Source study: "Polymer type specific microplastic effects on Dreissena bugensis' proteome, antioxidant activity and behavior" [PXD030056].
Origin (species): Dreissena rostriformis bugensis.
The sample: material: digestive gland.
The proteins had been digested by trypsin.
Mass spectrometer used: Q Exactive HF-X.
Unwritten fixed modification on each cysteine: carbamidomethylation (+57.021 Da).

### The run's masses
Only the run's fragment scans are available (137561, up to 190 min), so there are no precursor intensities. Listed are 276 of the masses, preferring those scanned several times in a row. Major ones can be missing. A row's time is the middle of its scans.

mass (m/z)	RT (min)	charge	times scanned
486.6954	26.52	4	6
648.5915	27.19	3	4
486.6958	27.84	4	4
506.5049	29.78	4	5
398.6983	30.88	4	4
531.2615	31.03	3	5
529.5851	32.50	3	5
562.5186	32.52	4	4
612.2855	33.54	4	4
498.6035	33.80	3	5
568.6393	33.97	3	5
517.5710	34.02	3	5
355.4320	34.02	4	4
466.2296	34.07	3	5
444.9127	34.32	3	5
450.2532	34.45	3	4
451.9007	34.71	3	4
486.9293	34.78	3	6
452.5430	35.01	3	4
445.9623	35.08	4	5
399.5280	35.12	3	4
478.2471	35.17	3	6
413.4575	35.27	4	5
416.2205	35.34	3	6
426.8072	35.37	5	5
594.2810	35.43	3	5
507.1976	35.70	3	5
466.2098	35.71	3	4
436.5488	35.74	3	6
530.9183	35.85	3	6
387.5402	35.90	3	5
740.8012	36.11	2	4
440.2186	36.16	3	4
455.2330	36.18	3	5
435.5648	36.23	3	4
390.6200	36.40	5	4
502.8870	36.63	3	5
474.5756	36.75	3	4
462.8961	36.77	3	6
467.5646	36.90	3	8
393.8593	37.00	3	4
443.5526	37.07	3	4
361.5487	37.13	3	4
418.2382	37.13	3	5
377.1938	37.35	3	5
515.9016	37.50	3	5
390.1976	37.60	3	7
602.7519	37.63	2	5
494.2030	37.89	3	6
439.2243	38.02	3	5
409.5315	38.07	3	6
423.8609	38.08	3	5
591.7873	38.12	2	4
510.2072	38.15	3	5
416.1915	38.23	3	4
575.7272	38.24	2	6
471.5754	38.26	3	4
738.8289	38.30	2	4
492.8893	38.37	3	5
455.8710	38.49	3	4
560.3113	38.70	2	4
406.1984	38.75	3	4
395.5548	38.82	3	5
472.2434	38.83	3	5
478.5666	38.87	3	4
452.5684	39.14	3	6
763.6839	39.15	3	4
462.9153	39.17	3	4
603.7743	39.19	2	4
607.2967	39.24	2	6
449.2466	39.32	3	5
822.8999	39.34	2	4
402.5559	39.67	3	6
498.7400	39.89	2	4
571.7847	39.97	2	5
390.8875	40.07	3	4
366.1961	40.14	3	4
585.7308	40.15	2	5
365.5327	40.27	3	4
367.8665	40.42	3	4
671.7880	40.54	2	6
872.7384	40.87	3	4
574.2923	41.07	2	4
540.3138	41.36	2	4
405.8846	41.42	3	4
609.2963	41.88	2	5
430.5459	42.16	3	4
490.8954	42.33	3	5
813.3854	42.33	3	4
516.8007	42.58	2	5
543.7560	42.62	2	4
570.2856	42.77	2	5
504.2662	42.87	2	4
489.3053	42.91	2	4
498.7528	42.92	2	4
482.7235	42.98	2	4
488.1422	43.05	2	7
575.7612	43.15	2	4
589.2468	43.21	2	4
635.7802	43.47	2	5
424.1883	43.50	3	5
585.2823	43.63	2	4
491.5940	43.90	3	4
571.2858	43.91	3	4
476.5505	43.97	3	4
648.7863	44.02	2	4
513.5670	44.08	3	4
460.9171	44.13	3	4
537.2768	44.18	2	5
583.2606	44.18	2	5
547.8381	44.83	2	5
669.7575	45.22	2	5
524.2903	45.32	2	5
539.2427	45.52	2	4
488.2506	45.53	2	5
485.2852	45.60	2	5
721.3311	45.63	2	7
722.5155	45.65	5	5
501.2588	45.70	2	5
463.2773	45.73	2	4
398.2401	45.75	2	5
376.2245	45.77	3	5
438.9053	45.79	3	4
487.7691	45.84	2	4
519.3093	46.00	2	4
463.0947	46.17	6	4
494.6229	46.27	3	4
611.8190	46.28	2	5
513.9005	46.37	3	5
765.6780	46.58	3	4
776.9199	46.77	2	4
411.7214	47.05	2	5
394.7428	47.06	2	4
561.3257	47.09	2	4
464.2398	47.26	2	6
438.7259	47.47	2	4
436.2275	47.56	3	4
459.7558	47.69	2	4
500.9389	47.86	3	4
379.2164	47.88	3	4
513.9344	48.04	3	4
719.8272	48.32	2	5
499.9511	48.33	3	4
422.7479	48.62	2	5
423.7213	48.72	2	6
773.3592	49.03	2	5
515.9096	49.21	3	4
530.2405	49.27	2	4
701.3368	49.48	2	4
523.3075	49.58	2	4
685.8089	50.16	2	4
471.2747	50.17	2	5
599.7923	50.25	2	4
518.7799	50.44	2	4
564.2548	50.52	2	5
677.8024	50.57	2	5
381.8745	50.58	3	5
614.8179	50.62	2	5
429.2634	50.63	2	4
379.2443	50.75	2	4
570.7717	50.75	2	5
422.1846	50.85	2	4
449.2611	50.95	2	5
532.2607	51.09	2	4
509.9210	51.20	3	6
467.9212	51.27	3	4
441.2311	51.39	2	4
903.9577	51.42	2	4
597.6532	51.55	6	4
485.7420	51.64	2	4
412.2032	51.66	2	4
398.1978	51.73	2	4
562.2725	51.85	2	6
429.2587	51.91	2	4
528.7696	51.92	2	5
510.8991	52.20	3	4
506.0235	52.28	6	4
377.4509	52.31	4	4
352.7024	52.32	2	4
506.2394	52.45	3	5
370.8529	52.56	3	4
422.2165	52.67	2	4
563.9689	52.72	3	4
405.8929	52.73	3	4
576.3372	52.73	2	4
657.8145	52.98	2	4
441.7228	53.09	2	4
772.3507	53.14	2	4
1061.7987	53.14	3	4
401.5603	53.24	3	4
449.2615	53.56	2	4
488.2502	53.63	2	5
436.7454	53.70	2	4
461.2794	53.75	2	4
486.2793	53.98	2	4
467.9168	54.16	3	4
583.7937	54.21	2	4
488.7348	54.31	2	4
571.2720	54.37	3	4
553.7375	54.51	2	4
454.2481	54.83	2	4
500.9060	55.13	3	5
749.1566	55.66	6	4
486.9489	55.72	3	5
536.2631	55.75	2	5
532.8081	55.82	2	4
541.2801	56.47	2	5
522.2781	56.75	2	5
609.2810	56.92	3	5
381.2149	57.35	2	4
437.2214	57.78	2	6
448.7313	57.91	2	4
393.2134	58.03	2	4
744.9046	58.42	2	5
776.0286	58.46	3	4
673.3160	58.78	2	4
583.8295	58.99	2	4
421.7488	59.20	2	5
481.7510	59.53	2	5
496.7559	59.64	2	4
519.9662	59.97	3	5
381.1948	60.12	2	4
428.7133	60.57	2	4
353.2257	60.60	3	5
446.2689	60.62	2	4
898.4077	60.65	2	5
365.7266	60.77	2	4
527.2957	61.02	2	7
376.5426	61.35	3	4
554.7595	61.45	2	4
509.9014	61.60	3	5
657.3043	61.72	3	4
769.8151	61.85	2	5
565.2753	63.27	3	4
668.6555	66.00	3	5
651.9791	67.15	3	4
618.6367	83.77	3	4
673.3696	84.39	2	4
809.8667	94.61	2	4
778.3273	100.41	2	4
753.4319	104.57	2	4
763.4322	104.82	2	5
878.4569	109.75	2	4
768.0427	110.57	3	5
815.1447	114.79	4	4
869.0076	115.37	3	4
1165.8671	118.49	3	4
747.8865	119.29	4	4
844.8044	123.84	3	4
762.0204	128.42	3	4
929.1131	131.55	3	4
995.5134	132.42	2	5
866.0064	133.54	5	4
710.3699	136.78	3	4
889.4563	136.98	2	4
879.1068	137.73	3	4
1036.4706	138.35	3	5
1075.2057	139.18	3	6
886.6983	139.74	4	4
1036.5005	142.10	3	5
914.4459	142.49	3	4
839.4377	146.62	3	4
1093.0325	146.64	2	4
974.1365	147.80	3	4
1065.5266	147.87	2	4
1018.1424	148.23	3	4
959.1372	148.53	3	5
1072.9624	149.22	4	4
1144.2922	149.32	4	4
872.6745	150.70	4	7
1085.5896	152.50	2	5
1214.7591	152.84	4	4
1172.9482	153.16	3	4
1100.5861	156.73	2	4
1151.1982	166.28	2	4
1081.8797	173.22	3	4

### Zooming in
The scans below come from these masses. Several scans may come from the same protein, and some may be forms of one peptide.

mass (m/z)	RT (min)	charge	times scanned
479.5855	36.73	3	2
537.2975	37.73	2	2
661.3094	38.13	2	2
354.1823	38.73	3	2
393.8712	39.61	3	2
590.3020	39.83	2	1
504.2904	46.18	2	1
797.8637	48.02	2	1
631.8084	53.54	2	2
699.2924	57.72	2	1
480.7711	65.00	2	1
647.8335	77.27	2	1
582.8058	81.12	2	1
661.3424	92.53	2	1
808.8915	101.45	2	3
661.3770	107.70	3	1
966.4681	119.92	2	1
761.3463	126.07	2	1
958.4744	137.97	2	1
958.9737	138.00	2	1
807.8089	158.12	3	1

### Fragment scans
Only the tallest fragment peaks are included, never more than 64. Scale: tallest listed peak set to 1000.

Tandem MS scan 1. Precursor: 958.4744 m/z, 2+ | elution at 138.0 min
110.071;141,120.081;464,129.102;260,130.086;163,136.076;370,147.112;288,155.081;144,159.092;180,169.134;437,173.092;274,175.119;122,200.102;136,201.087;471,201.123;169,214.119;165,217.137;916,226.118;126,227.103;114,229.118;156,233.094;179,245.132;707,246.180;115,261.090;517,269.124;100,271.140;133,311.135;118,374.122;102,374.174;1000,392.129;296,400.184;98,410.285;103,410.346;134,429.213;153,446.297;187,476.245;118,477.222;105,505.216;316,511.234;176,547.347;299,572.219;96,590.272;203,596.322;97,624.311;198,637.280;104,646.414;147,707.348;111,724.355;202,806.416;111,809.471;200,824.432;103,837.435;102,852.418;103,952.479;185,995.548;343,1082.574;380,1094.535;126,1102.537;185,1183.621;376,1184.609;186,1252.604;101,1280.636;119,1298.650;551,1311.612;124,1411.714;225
Fragment assignments: 374.174 is b3; 217.137 is a2; 245.132 is b2; 1298.650 is y12; 261.090 is int. ME; 1082.574 is y10; 1183.621 is y11; 136.076 is Imm-Y; 995.548 is y9; 505.216 is b4; 547.347 is y5; 392.129 is int. MEM; 147.112 is y1; 129.102 is y1-18; 1411.714 is y13; 809.471 is y7; 446.297 is y4; 233.094 is int. ME-28; 201.123 is int. VT; 130.086 is y1-17; 229.118 is int. LD; 646.414 is y6; 1280.636 is y12-18; 246.180 is y2; 477.222 is a4; 374.122 is int. MEM-18
Rank 1: LMEMLDTSGEYVTSLVK
Conf.: 0.99
Source protein: Uncharacterized protein (DPMN_007487, A0A9D4RYF0, Dreissena polymorpha)

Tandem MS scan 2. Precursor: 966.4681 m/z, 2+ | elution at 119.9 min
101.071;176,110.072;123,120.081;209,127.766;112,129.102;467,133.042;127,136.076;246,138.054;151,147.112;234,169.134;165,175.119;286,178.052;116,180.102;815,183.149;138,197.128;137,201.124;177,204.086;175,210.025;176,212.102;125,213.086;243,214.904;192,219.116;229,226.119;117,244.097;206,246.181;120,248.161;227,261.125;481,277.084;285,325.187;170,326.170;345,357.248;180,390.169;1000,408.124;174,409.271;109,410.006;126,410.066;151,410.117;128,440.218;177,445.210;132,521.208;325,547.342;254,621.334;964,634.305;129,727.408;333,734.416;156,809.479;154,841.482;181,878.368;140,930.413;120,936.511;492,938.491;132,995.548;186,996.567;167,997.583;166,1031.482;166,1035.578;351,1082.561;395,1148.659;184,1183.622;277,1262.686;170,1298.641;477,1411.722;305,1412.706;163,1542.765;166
Relative to scan 1, this peptide measures about 15.99 Da heavier. Shared peaks include that scan's y2, y5, y7, y9, y10, y11, y12 and y13. Shifted by that mass: scan 1's b2 to 261.125, b3 to 390.169, b4 to 521.208.
Fragment assignments: 390.169 is b3; 261.125 is b2; 1298.641 is y12; 129.102 is y1-18; 1082.561 is y10; 326.170 is b3-64; 521.208 is b4; 1411.722 is y13; 1183.622 is y11; 547.342 is y5; 136.076 is Imm-Y; 147.112 is y1; 995.548 is y9; 408.124 is int. M[+15.9949]EM; 1542.765 is y14; 809.479 is y7; 197.128 is b2-64; 246.181 is y2
Rank 1: LM[+15.9949]EMLDTSGEYVTSLVK
Conf.: 0.99
Source protein: Uncharacterized protein (DPMN_007487, A0A9D4RYF0, Dreissena polymorpha)

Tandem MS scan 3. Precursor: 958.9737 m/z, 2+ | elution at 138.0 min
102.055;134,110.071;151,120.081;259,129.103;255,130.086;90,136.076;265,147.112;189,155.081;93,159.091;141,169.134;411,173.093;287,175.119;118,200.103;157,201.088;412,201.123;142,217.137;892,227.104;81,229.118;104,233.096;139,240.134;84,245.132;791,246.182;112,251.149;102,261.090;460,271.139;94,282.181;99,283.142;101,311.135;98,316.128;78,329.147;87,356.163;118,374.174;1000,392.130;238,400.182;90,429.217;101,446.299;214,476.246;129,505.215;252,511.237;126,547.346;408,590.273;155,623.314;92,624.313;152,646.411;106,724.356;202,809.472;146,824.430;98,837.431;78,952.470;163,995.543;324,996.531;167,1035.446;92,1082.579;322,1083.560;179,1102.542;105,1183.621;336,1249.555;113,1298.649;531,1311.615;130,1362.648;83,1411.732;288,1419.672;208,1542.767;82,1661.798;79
Fragment assignments: 374.174 is b3; 217.137 is a2; 245.132 is b2; 1298.649 is y12; 261.090 is int. ME; 547.346 is y5; 1183.621 is y11; 995.543 is y9; 1082.579 is y10; 1411.732 is y13; 136.076 is Imm-Y; 129.103 is y1-18; 505.215 is b4; 392.130 is int. MEM; 446.299 is y4; 147.112 is y1; 809.472 is y7; 201.123 is int. VT; 233.096 is int. ME-28; 102.055 is Imm-E; 356.163 is b3-18; 246.182 is y2; 646.411 is y6; 229.118 is int. LD; 130.086 is y1-17; 1542.767 is y14
Rank 1: LMEMLDTSGEYVTSLVK at M+1
Conf.: 0.99
Source protein: Uncharacterized protein (DPMN_007487, A0A9D4RYF0, Dreissena polymorpha)

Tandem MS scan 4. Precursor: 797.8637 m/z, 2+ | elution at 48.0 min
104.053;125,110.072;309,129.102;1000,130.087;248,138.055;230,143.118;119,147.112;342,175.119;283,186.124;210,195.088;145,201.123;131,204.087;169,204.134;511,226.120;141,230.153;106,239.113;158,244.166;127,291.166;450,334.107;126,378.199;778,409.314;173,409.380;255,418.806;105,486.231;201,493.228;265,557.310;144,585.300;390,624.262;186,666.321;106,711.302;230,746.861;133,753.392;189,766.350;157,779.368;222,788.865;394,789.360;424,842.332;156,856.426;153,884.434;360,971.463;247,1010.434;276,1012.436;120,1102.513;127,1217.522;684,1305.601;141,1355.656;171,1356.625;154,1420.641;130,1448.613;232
Fragment assignments: 129.102 is y1-18; 378.199 is y4; 1217.522 is b11; 204.134 is y2; 291.166 is y3; 789.360 is precursor-17^2; 788.865 is precursor-18^2; 585.300 is b5; 884.434 is b8; 147.112 is y1; 1010.434 is y10; 493.228 is y5; 130.087 is y1-17; 971.463 is b9; 1448.613 is b14; 711.302 is y7; 186.124 is y2-18; 486.231 is b9^2; 753.392 is b7; 624.262 is y6; 842.332 is y8; 1102.513 is b10; 334.107 is int. SMD; 104.053 is Imm-M; 143.118 is a2
Rank 1: LGREEPAMSMDSSGK
Conf.: 0.99
Source protein: Beta'-coat protein (DPMN_161735, A0A9D4IRD0, Dreissena polymorpha)

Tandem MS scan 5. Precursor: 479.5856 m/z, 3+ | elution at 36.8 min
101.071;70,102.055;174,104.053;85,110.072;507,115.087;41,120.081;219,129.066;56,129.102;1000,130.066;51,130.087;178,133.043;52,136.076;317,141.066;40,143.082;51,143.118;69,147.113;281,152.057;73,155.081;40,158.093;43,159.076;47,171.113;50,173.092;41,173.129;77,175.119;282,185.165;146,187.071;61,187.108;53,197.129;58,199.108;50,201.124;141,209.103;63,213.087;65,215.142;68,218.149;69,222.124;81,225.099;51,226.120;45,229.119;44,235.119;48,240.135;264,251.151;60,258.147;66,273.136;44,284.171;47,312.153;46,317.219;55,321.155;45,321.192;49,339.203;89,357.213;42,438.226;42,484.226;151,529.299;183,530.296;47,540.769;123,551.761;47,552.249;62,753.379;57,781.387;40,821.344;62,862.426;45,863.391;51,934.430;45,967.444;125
Fragment assignments: 129.102 is y1-18; 110.072 is Imm-H; 147.113 is y1; 240.135 is b2-18; 529.299 is y5; 130.087 is y1-17; 102.055 is a1; 484.226 is y9^2; 201.124 is y2-17; 967.444 is y9; 540.769 is y10^2; 339.203 is b3-18; 218.149 is y2; 258.147 is b2; 552.249 is b10-17^2; 753.379 is b7-18; 317.219 is y3; 551.761 is b10-18^2; 312.153 is int. PDV; 357.213 is b3; 781.387 is y7
Rank 1: EKVLGEDHPDVAK
Conf.: 0.99
Source protein: Kinesin light chain (DPMN_096272, A0A9D4R5A3, Dreissena polymorpha)

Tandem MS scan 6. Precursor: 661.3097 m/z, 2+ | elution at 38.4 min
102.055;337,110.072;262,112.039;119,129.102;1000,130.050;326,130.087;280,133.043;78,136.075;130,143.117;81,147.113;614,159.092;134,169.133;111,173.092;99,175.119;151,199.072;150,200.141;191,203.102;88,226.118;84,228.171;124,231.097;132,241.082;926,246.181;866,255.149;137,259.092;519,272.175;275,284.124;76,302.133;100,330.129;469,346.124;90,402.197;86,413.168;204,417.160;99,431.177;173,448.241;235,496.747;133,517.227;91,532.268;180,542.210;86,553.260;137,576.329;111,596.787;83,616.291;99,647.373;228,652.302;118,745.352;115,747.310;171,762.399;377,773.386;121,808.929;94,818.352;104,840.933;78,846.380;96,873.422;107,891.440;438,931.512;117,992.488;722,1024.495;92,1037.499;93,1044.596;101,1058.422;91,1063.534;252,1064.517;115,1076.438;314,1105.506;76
Fragment assignments: 129.102 is y1-18; 241.082 is b2-18; 246.181 is y2; 992.488 is y9; 147.113 is y1; 259.092 is b2; 330.129 is b3; 891.440 is y8; 762.399 is y7; 102.055 is a1; 130.050 is b1; 1076.438 is b10; 130.087 is y1-17; 1063.534 is y10; 448.241 is y4; 647.373 is y6; 413.168 is b4-18; 200.141 is int. AK; 532.268 is y10^2; 431.177 is b4; 496.747 is y9^2; 231.097 is a2; 228.171 is y2-18; 652.302 is precursor-18^2; 302.133 is a3; 417.160 is int. ATED; 173.092 is int. AT; 1058.422 is b10-18; 346.124 is int. TED; 402.197 is int. DAKS; 542.210 is b5-18; 596.787 is y11^2
Rank 1: [+42.0106]-SEATEDAKSDVK
Conf.: 0.99
Source protein: Uncharacterized protein (DPMN_159525, A0A9D4IP82, Dreissena polymorpha)

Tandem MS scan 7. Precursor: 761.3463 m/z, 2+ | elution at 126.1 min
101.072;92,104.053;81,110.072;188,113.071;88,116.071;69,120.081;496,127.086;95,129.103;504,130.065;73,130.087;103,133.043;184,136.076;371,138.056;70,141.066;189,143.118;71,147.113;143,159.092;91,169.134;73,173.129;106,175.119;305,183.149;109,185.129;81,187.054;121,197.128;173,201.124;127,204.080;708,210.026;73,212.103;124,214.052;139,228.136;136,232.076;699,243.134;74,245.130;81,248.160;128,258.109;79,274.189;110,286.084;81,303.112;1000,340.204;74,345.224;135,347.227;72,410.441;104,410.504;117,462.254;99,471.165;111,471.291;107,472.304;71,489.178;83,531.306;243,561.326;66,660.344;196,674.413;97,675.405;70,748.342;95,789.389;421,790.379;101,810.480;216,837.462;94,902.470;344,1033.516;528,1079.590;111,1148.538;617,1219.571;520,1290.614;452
Fragment assignments: 303.112 is b3; 204.080 is a2; 232.076 is b2; 1148.538 is y9; 1033.516 is y8; 1219.571 is y10; 1290.614 is y11; 789.389 is y6; 902.470 is y7; 175.119 is y1; 531.306 is y4; 660.344 is y5; 133.043 is a1; 345.224 is y3; 471.165 is b5-18; 274.189 is y2; 159.092 is Imm-W; 489.178 is b5; 104.053 is Imm-M; 245.130 is int. ML; 258.109 is int. AAD; 243.134 is int. LE
Rank 1: CAAADMLEEWAVR
Conf.: 0.99
Source protein: Kinesin light chain (DPMN_096272, A0A9D4R5A3, Dreissena polymorpha)

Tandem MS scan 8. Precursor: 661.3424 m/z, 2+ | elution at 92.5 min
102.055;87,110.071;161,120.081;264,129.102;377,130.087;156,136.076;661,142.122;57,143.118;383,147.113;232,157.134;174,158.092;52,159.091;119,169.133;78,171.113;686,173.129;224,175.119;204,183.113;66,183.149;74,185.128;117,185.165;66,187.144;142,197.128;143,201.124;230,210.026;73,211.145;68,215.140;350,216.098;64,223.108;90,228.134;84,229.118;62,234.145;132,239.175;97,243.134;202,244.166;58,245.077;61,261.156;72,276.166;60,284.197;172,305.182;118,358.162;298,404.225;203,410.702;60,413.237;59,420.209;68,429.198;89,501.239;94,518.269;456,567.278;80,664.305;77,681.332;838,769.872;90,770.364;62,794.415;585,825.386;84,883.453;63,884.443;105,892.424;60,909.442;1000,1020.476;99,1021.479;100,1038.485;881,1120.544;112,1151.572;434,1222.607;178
Fragment assignments: 909.442 is y8; 1038.485 is y9; 681.332 is y6; 171.113 is b2; 136.076 is Imm-Y; 794.415 is y7; 518.269 is y5; 1151.572 is y10; 143.118 is a2; 215.140 is int. LE-28; 358.162 is int. LED; 201.124 is int. DL-28; 175.119 is y1; 404.225 is y4; 243.134 is int. LE; 1222.607 is y11; 157.134 is int. AL-28; 284.197 is b3; 185.128 is int. AL; 1021.479 is y9-18 iso1; 1020.476 is y9-18; 501.239 is y5-17; 429.198 is int. ALED; 102.055 is Imm-E; 567.278 is y10-18^2; 664.305 is y6-17; 229.118 is int. DL; 245.077 is int. ED; 276.166 is y2; 892.424 is y8-17; 413.237 is b4; 158.092 is y1-17
Rank 1: VALEDLYNGATR
Conf.: 0.99
Source protein: Uncharacterized protein (DPMN_029416, A0A9D4RFG4, Dreissena polymorpha)

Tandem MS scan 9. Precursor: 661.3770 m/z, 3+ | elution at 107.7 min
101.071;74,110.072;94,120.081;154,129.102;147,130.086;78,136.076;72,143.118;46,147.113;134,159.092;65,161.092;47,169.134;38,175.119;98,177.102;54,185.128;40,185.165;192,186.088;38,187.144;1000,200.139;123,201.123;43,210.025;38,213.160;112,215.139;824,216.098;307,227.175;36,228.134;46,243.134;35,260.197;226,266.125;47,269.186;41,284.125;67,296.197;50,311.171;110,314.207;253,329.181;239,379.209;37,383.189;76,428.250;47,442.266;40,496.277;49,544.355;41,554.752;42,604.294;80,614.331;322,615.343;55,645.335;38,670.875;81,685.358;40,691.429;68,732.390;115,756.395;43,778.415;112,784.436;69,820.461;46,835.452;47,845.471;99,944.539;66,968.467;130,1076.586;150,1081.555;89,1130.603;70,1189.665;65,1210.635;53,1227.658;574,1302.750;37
Fragment assignments: 187.144 is a2; 215.139 is b2; 1227.658 is y11; 614.331 is y11^2; 216.098 is int. TN; 314.207 is b3; 329.181 is int. ITN; 260.197 is y2; 185.165 is int. LV-28; 129.102 is y1-18; 147.113 is y1; 200.139 is int. NL-28; 732.390 is y6; 778.415 is y14^2; 213.160 is int. LV; 311.171 is int. ITN-18; 845.471 is y7; 670.875 is y12^2; 604.294 is y5; 130.086 is y1-17; 1130.603 is y10; 284.125 is int. PGE; 944.539 is y8; 1210.635 is y11-17; 296.197 is b3-18; 496.277 is int. PGEVI; 428.250 is int. VITN; 228.134 is int. NL; 442.266 is int. ITNL
Rank 1: TLVITNLPGEVIKNDDIK
Conf.: 0.99
Source protein: Uncharacterized protein (DPMN_029416, A0A9D4RFG4, Dreissena polymorpha)

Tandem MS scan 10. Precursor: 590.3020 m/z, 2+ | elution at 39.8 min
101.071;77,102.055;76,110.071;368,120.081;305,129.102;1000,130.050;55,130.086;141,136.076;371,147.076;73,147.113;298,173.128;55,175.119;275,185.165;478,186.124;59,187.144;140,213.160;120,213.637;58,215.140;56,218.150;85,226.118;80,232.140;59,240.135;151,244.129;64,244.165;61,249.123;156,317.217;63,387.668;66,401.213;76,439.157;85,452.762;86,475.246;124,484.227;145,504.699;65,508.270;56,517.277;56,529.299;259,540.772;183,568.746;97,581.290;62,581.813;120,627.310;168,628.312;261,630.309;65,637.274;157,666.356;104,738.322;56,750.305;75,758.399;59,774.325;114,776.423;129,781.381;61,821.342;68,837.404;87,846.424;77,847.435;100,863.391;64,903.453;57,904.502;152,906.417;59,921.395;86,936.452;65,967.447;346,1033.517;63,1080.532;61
Compared with scan 5, the neutral mass is about 257.15 Da lighter. Shared peaks include that scan's y1, y2, y3, y5, y7, y9, y9^2 and y10^2.
Fragment assignments: 129.102 is y1-18; 185.165 is a2; 110.071 is Imm-H; 967.447 is y9; 147.113 is y1; 529.299 is y5; 540.772 is y10^2; 484.227 is y9^2; 130.086 is y1-17; 213.160 is b2; 666.356 is y6; 218.150 is y2; 439.157 is int. GEDH; 102.055 is Imm-E; 863.391 is b8; 317.217 is y3; 781.381 is y7; 1080.532 is y10
Rank 1: VLGEDHPDVAK
Conf.: 0.99
Source protein: Kinesin light chain (DPMN_096272, A0A9D4R5A3, Dreissena polymorpha)

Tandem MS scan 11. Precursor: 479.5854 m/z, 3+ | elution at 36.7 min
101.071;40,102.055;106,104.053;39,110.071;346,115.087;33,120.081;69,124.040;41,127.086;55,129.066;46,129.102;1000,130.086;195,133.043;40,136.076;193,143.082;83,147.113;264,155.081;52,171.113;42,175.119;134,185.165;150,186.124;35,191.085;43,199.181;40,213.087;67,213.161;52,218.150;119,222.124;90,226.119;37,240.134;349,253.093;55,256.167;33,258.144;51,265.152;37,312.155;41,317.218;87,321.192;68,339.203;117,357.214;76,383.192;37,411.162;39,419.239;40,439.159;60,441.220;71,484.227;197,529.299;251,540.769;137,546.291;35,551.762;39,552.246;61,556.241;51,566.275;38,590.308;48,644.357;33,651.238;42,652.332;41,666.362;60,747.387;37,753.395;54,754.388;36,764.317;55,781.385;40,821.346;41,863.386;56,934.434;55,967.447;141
The same precursor as scan 5 and at about the same time. The peaks in common include scan 5's y1, y2, y3, y5, y7, y9, y9^2 and y10^2.
Fragment assignments: 129.102 is y1-18; 240.134 is b2-18; 110.071 is Imm-H; 147.113 is y1; 529.299 is y5; 484.227 is y9^2; 130.086 is y1-17; 185.165 is int. VL-28; 967.447 is y9; 540.769 is y10^2; 218.150 is y2; 339.203 is b3-18; 102.055 is a1; 317.218 is y3; 357.214 is b3; 213.087 is int. PD; 439.159 is int. GEDH; 666.362 is y6; 253.093 is int. DH; 213.161 is int. VL; 258.144 is b2; 590.308 is y11^2; 171.113 is int. LG; 312.155 is int. PDV; 781.385 is y7; 551.762 is b10-18^2; 265.152 is y5^2; 383.192 is int. PDVA
Rank 1: EKVLGEDHPDVAK
Conf.: 0.99
Source protein: Kinesin light chain (DPMN_096272, A0A9D4R5A3, Dreissena polymorpha)

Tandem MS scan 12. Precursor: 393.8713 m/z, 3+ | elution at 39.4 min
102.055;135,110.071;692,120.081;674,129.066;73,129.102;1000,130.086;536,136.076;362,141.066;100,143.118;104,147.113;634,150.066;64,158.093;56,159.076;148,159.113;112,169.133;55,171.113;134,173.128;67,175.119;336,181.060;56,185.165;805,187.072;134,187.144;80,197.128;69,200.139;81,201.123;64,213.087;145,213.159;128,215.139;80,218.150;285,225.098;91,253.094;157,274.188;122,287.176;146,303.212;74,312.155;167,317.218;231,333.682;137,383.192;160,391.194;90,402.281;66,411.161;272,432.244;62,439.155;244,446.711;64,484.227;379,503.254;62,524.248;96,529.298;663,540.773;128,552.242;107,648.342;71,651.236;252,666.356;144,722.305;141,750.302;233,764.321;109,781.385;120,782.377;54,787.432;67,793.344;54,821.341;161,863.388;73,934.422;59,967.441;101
The same neutral mass as scan 10, at another charge and at about the same time. Shared peaks include that scan's y2, y3, y5, y6, y7, y9, y9^2 and y10^2.
Fragment assignments: 129.102 is y1-18; 185.165 is a2; 110.071 is Imm-H; 529.298 is y5; 147.113 is y1; 130.086 is y1-17; 484.227 is y9^2; 218.150 is y2; 439.155 is int. GEDH; 317.218 is y3; 312.155 is int. PDV; 383.192 is int. PDVA; 253.094 is int. DH; 159.076 is int. GE-28; 213.087 is int. PD; 666.356 is y6; 333.682 is y6^2; 102.055 is Imm-E; 171.113 is int. LG; 187.072 is int. GE; 540.773 is y10^2; 213.159 is b2; 781.385 is y7; 159.113 is y3^2; 143.118 is int. LG-28; 967.441 is y9; 225.098 is int. DH-28; 391.194 is y7^2; 200.139 is y2-18; 863.388 is b8; 648.342 is y6-18; 446.711 is y8-18^2; 201.123 is y2-17; 432.244 is y4
Rank 1: VLGEDHPDVAK
Conf.: 0.99
Source protein: Kinesin light chain (DPMN_096272, A0A9D4R5A3, Dreissena polymorpha)

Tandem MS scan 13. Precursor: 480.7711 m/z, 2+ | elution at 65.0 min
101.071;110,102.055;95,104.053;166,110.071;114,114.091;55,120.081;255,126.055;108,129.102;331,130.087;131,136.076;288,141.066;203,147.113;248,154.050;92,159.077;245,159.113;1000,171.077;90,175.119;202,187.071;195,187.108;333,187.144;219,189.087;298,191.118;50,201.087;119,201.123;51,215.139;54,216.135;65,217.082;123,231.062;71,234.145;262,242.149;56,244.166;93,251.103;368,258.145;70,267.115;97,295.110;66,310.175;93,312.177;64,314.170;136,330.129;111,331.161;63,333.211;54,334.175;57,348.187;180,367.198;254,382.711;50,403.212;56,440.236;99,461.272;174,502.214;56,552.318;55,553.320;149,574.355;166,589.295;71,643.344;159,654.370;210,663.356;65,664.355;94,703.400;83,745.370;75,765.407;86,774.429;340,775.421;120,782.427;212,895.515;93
Fragment assignments: 159.113 is a2; 774.429 is y7; 187.108 is b2; 129.102 is y1-18; 234.145 is y2; 147.113 is y1; 348.187 is y3; 461.272 is y4; 574.355 is y5; 314.170 is int. AEI; 130.087 is y1-17; 102.055 is Imm-E; 703.400 is y6; 258.145 is b3; 216.135 is y2-18; 331.161 is y3-17
Rank 1: SVAEILNSK
Conf.: 0.85
Could also be: VSAIELNSK 0.15
More than one sequence is compatible with the scan.
Source protein: Uncharacterized protein (DPMN_159525, A0A9D4IP82, Dreissena polymorpha)

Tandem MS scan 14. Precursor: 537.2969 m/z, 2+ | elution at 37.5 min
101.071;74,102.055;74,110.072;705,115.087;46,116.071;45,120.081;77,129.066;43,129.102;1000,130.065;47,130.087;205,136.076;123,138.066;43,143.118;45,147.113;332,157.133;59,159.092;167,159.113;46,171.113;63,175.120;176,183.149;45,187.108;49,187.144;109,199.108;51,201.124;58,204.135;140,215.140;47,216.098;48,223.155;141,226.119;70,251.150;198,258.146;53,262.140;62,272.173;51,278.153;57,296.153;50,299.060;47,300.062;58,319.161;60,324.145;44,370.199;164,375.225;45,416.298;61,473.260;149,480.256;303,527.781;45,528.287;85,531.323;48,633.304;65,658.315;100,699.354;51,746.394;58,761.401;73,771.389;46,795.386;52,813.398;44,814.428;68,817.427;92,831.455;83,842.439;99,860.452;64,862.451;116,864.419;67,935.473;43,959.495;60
Fragment assignments: 129.102 is y1-18; 147.113 is y1; 130.087 is y1-17; 817.427 is y7; 528.287 is precursor-18^2; 102.055 is Imm-E; 101.071 is Imm-Q; 633.304 is y5; 746.394 is y6; 258.146 is y2-18
Rank 1: KQALEDLEK
Conf.: 0.80
Source protein: Kinesin light chain (DPMN_096272, A0A9D4R5A3, Dreissena polymorpha), if the peptide is right

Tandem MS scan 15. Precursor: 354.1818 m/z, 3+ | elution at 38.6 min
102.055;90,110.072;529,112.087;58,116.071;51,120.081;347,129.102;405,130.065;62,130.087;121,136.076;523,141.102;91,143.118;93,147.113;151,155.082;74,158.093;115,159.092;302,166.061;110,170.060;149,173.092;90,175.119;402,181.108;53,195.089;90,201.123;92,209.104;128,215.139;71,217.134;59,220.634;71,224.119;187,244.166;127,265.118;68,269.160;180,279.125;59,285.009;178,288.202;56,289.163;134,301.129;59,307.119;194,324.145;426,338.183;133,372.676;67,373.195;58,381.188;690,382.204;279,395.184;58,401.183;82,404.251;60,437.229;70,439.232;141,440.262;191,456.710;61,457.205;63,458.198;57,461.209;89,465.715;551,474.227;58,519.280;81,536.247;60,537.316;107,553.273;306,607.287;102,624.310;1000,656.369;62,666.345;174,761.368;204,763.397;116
Fragment assignments: 624.310 is y5; 381.188 is y6^2; 465.715 is y7-17^2; 110.072 is Imm-H; 136.076 is Imm-Y; 324.145 is int. WH; 175.119 is y1; 553.273 is y4; 159.092 is Imm-W; 761.368 is y6; 439.232 is y3; 338.183 is y2; 209.104 is int. HA; 158.093 is y1-17; 607.287 is y5-17; 437.229 is b3; 265.118 is int. TY; 372.676 is y6-17^2; 536.247 is y4-17; 395.184 is int. WHA; 112.087 is Imm-R-17; 474.227 is y7^2; 181.108 is int. HA-28
Rank 1: IWHANTYR
Conf.: 0.99
Source protein: Beta'-coat protein (DPMN_161735, A0A9D4IRD0, Dreissena polymorpha)
Likely co-fragmented peptide: VEAPFDKEK, charge 3, m/z 354.85; its peaks: 147.113 is y1; 404.251 is y3; 519.280 is y4; 666.345 is y5; 763.397 is y6

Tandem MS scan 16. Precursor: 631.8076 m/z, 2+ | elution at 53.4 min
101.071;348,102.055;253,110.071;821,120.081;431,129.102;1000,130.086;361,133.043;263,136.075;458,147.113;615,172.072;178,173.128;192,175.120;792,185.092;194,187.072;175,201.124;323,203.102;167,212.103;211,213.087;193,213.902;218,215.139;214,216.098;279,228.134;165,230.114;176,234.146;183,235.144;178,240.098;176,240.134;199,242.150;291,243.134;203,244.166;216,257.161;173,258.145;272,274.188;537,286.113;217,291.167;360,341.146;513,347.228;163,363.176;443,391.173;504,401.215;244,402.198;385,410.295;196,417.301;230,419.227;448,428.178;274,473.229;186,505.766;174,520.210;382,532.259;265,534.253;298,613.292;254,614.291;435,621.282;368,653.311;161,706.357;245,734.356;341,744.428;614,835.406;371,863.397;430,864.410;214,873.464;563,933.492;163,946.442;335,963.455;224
Fragment assignments: 129.102 is y1-18; 147.113 is y1; 835.406 is y7; 130.086 is y1-17; 101.071 is Imm-Q; 946.442 is y8-17; 102.055 is Imm-E; 706.357 is y6; 963.455 is y8; 473.229 is y8-18^2; 234.146 is y2; 187.072 is b2; 347.228 is y3
Rank 1: ADIQEEETLSK
Conf.: 0.90
Source protein: Kinesin-like protein (DPMN_074040, A0A9D3YIF1, Dreissena polymorpha)

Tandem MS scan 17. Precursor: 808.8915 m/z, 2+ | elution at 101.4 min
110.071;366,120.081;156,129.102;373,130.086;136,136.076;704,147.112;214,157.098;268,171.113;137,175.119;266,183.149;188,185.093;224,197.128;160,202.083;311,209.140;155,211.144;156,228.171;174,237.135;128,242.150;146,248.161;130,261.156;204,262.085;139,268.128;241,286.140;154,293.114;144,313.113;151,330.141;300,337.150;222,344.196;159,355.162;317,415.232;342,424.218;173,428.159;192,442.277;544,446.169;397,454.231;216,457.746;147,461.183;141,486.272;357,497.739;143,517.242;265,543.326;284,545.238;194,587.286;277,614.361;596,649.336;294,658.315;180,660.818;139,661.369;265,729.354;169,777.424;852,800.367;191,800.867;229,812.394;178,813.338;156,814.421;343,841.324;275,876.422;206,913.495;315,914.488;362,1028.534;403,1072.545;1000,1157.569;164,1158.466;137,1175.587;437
Fragment assignments: no ion series assigned
Rank 1: no peptide assigned

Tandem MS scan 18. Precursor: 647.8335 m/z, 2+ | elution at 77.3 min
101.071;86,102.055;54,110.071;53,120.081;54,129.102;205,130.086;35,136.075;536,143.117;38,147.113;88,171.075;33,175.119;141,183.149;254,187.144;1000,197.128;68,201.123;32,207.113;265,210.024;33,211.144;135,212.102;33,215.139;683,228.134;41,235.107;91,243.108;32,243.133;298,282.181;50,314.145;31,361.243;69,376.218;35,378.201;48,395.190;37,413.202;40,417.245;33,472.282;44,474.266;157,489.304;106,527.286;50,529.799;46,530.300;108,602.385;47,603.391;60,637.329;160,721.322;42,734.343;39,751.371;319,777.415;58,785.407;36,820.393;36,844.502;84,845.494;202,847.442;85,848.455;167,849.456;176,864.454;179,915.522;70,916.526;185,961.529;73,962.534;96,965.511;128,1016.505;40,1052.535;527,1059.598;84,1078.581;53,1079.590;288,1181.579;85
Fragment assignments: 215.139 is a2; 136.075 is Imm-Y; 1052.535 is y9; 751.371 is y6; 243.133 is b2; 864.454 is y7; 637.329 is y5; 474.266 is y4; 175.119 is y1; 965.511 is y8; 1181.579 is y10; 102.055 is Imm-E; 228.134 is int. LN; 413.202 is b4-18; 734.343 is y6-17; 417.245 is y3
Rank 1: LESTLNYGLER
Conf.: 0.99
Source protein: Beta'-coat protein (DPMN_161735, A0A9D4IRD0, Dreissena polymorpha)
Likely co-fragmented peptide: TIYAGNAIQTLK, charge 2, m/z 646.86; its peaks: 147.113 is y1; 361.243 is y3; 378.201 is b3; 489.304 is y4; 602.385 is y5; 915.522 is y9; 1078.581 is y10

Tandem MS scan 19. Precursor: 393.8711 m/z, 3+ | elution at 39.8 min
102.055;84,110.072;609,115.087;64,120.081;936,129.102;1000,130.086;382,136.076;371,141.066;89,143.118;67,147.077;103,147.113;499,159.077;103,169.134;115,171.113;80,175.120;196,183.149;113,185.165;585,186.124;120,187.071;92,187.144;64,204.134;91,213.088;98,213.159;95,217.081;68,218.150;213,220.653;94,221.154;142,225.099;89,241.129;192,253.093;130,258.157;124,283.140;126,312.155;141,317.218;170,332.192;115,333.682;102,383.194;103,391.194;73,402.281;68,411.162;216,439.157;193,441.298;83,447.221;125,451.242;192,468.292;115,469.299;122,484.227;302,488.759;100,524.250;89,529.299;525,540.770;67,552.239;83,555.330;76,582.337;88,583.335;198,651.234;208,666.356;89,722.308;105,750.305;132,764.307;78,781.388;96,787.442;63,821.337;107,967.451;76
The same precursor as scan 12 and at about the same time. Recurring here: that scan's y5, y6, y6^2, y7, y7^2, y9, y9^2 and y10^2.
Fragment assignments: 129.102 is y1-18; 110.072 is Imm-H; 185.165 is a2; 529.299 is y5; 147.113 is y1; 130.086 is y1-17; 484.227 is y9^2; 218.150 is y2; 439.157 is int. GEDH; 317.218 is y3; 312.155 is int. PDV; 383.194 is int. PDVA; 333.682 is y6^2; 781.388 is y7; 213.159 is b2; 666.356 is y6; 102.055 is Imm-E; 967.451 is y9; 391.194 is y7^2; 540.770 is y10^2
Rank 1: VLGEDHPDVAK
Conf.: 0.99
Source protein: Kinesin light chain (DPMN_096272, A0A9D4R5A3, Dreissena polymorpha)

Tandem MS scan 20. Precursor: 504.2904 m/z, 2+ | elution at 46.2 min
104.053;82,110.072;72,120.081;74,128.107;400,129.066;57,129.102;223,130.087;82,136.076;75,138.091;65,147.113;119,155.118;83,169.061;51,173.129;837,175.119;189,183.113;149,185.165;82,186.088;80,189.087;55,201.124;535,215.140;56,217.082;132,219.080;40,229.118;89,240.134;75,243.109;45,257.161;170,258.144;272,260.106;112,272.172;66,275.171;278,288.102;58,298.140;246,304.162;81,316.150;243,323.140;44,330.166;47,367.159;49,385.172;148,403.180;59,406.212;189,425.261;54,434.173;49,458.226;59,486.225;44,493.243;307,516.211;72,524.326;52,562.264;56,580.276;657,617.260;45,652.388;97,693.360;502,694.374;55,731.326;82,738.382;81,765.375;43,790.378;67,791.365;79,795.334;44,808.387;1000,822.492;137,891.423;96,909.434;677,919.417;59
Fragment assignments: 175.119 is y1; 822.492 is y7; 652.388 is y5; 186.088 is b2; 110.072 is Imm-H; 425.261 is y3; 524.326 is y4; 169.061 is b2-17; 243.109 is b3
Rank 1: GQGIQVHLR
Conf.: 0.90
Source protein: Uncharacterized protein (DPMN_029416, A0A9D4RFG4, Dreissena polymorpha)

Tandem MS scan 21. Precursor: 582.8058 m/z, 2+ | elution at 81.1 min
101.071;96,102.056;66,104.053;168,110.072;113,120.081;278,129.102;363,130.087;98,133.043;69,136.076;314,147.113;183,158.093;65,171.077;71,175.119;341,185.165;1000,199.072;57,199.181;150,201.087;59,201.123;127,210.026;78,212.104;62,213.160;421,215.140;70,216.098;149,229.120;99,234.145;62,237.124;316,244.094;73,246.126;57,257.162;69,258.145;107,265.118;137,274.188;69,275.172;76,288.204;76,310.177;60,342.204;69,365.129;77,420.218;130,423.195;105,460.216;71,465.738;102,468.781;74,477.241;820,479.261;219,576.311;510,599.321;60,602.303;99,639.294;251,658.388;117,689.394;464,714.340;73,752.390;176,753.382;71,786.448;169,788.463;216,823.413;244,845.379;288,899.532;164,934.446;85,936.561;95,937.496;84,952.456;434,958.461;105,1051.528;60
Fragment assignments: 185.165 is a2; 952.456 is y8; 213.160 is b2; 129.102 is y1-18; 120.081 is Imm-F; 639.294 is y5; 823.413 is y7; 479.261 is y4; 147.113 is y1; 258.145 is y2-17; 130.087 is y1-17; 101.071 is Imm-Q; 934.446 is y8-18; 365.129 is int. CGF; 275.172 is y2; 257.162 is y2-18; 342.204 is b3; 133.043 is Imm-C(cam); 102.056 is Imm-E; 1051.528 is y9
Rank 1: LVEALCGFQK
Conf.: 0.99
Source protein: Uncharacterized protein (DPMN_029416, A0A9D4RFG4, Dreissena polymorpha)

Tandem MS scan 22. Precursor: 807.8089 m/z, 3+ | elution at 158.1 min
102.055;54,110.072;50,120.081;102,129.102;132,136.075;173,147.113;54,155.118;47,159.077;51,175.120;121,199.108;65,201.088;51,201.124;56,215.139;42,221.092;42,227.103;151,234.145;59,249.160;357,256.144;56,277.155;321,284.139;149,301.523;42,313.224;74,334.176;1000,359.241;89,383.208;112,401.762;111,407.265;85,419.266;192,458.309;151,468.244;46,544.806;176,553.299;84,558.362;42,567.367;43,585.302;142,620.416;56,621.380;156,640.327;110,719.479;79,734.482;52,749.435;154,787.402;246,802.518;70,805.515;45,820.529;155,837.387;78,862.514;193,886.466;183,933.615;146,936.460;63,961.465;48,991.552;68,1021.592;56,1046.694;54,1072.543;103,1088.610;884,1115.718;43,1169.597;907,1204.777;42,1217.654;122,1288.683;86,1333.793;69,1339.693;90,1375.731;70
Fragment assignments: 1088.610 is y9; 862.514 is y7; 544.806 is y9^2; 136.075 is Imm-Y; 621.380 is y5; 820.529 is b8; 749.435 is y6; 458.309 is y4; 933.615 is b9; 1217.654 is y10; 175.120 is y1; 401.762 is b8-18^2; 359.241 is y3; 1288.683 is y11; 407.265 is int. PPLV; 719.479 is b7; 313.224 is b3; 802.518 is b8-18; 1375.731 is y12; 1333.793 is b13; 991.552 is y8; 620.416 is b6; 1046.694 is b10; 102.055 is Imm-E; 468.244 is int. PEIQ; 1115.718 is b11-18; 567.367 is b11^2; 1204.777 is b12; 558.362 is b11-18^2
Rank 1: KLAPPLVTLLSAEPEIQYVALR
Conf.: 0.99
Source protein: Uncharacterized protein (DPMN_007487, A0A9D4RYF0, Dreissena polymorpha)
Likely co-fragmented peptide: LYGLPWVFSGYVSK, charge 2, m/z 808.43; its peaks: 147.113 is y1; 234.145 is y2; 277.155 is b2; 334.176 is b3; 553.299 is y5; 640.327 is y6; 787.402 is y7; 886.466 is y8; 1072.543 is y9; 1169.597 is y10

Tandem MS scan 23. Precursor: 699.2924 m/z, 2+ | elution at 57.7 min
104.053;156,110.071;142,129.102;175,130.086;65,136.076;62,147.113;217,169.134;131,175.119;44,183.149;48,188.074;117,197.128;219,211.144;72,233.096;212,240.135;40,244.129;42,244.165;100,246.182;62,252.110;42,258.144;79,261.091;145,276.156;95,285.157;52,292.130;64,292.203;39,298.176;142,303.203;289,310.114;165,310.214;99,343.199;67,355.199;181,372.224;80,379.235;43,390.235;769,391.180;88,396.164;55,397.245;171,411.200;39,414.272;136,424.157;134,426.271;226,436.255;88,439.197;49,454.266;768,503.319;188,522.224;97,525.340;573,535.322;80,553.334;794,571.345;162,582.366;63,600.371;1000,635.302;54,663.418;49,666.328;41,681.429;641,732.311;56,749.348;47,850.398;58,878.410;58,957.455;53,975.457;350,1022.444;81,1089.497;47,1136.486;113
Fragment assignments: 147.113 is y1; 233.096 is a2; 129.102 is y1-18; 104.053 is Imm-M; 261.091 is b2; 1136.486 is y10; 522.224 is y4; 276.156 is y2; 391.180 is y3; 1022.444 is y9; 258.144 is y2-18; 130.086 is y1-17; 850.398 is y7; 635.302 is y5; 749.348 is y6
Rank 1: MENGDTNLMDEK at M+1
Conf.: 0.90
Source protein: Kinesin light chain (DPMN_096272, A0A9D4R5A3, Dreissena polymorpha)

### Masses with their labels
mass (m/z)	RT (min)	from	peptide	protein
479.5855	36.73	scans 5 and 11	EKVLGEDHPDVAK	Kinesin light chain (A0A9D4R5A3)
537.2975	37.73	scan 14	KQALEDLEK (uncertain)	Kinesin light chain (A0A9D4R5A3), if the peptide is right
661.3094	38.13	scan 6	[+42.0106]-SEATEDAKSDVK	Uncharacterized protein (A0A9D4IP82)
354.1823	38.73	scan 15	IWHANTYR	Beta'-coat protein (A0A9D4IRD0)
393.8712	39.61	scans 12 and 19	VLGEDHPDVAK	Kinesin light chain (A0A9D4R5A3)
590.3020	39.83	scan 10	VLGEDHPDVAK	Kinesin light chain (A0A9D4R5A3)
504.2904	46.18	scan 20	GQGIQVHLR	Uncharacterized protein (A0A9D4RFG4)
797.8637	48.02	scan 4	LGREEPAMSMDSSGK	Beta'-coat protein (A0A9D4IRD0)
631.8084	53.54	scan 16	ADIQEEETLSK	Kinesin-like protein (A0A9D3YIF1)
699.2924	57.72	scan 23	MENGDTNLMDEK at M+1	Kinesin light chain (A0A9D4R5A3)
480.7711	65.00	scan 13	SVAEILNSK	Uncharacterized protein (A0A9D4IP82)
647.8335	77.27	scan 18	LESTLNYGLER	Beta'-coat protein (A0A9D4IRD0)
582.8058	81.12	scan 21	LVEALCGFQK	Uncharacterized protein (A0A9D4RFG4)
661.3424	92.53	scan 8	VALEDLYNGATR	Uncharacterized protein (A0A9D4RFG4)
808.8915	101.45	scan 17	unassigned	-
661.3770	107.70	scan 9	TLVITNLPGEVIKNDDIK	Uncharacterized protein (A0A9D4RFG4)
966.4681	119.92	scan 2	LM[+15.9949]EMLDTSGEYVTSLVK	Uncharacterized protein (A0A9D4RYF0)
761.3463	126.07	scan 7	CAAADMLEEWAVR	Kinesin light chain (A0A9D4R5A3)
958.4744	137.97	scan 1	LMEMLDTSGEYVTSLVK	Uncharacterized protein (A0A9D4RYF0)
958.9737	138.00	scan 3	LMEMLDTSGEYVTSLVK at M+1	Uncharacterized protein (A0A9D4RYF0)
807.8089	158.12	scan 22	KLAPPLVTLLSAEPEIQYVALR	Uncharacterized protein (A0A9D4RYF0)

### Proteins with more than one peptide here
- Scans 1, 2, 3 and 22: 2 peptides of Uncharacterized protein (DPMN_007487, A0A9D4RYF0, Dreissena polymorpha). These scans cover residues 3-41 of its 59 residues.
- Scans 4, 15 and 18: 3 peptides of Beta'-coat protein (DPMN_161735, A0A9D4IRD0, Dreissena polymorpha). These scans cover residues 11-29 and 55-69 of its 314 residues.
- Scans 5, 7, 10, 11, 12, 19 and 23: 4 peptides of Kinesin light chain (DPMN_096272, A0A9D4R5A3, Dreissena polymorpha). These scans cover residues 12-23, 289-301 and 441-453 of its 471 residues. Scan 14 may belong here too.
- Scans 6 and 13: 2 peptides of Uncharacterized protein (DPMN_159525, A0A9D4IP82, Dreissena polymorpha). These scans cover residues 2-22 of its 53 residues.
- Scans 8, 9, 20 and 21: 4 peptides of Uncharacterized protein (DPMN_029416, A0A9D4RFG4, Dreissena polymorpha). These scans cover residues 117-128, 159-167, 270-279 and 288-305 of its 404 residues.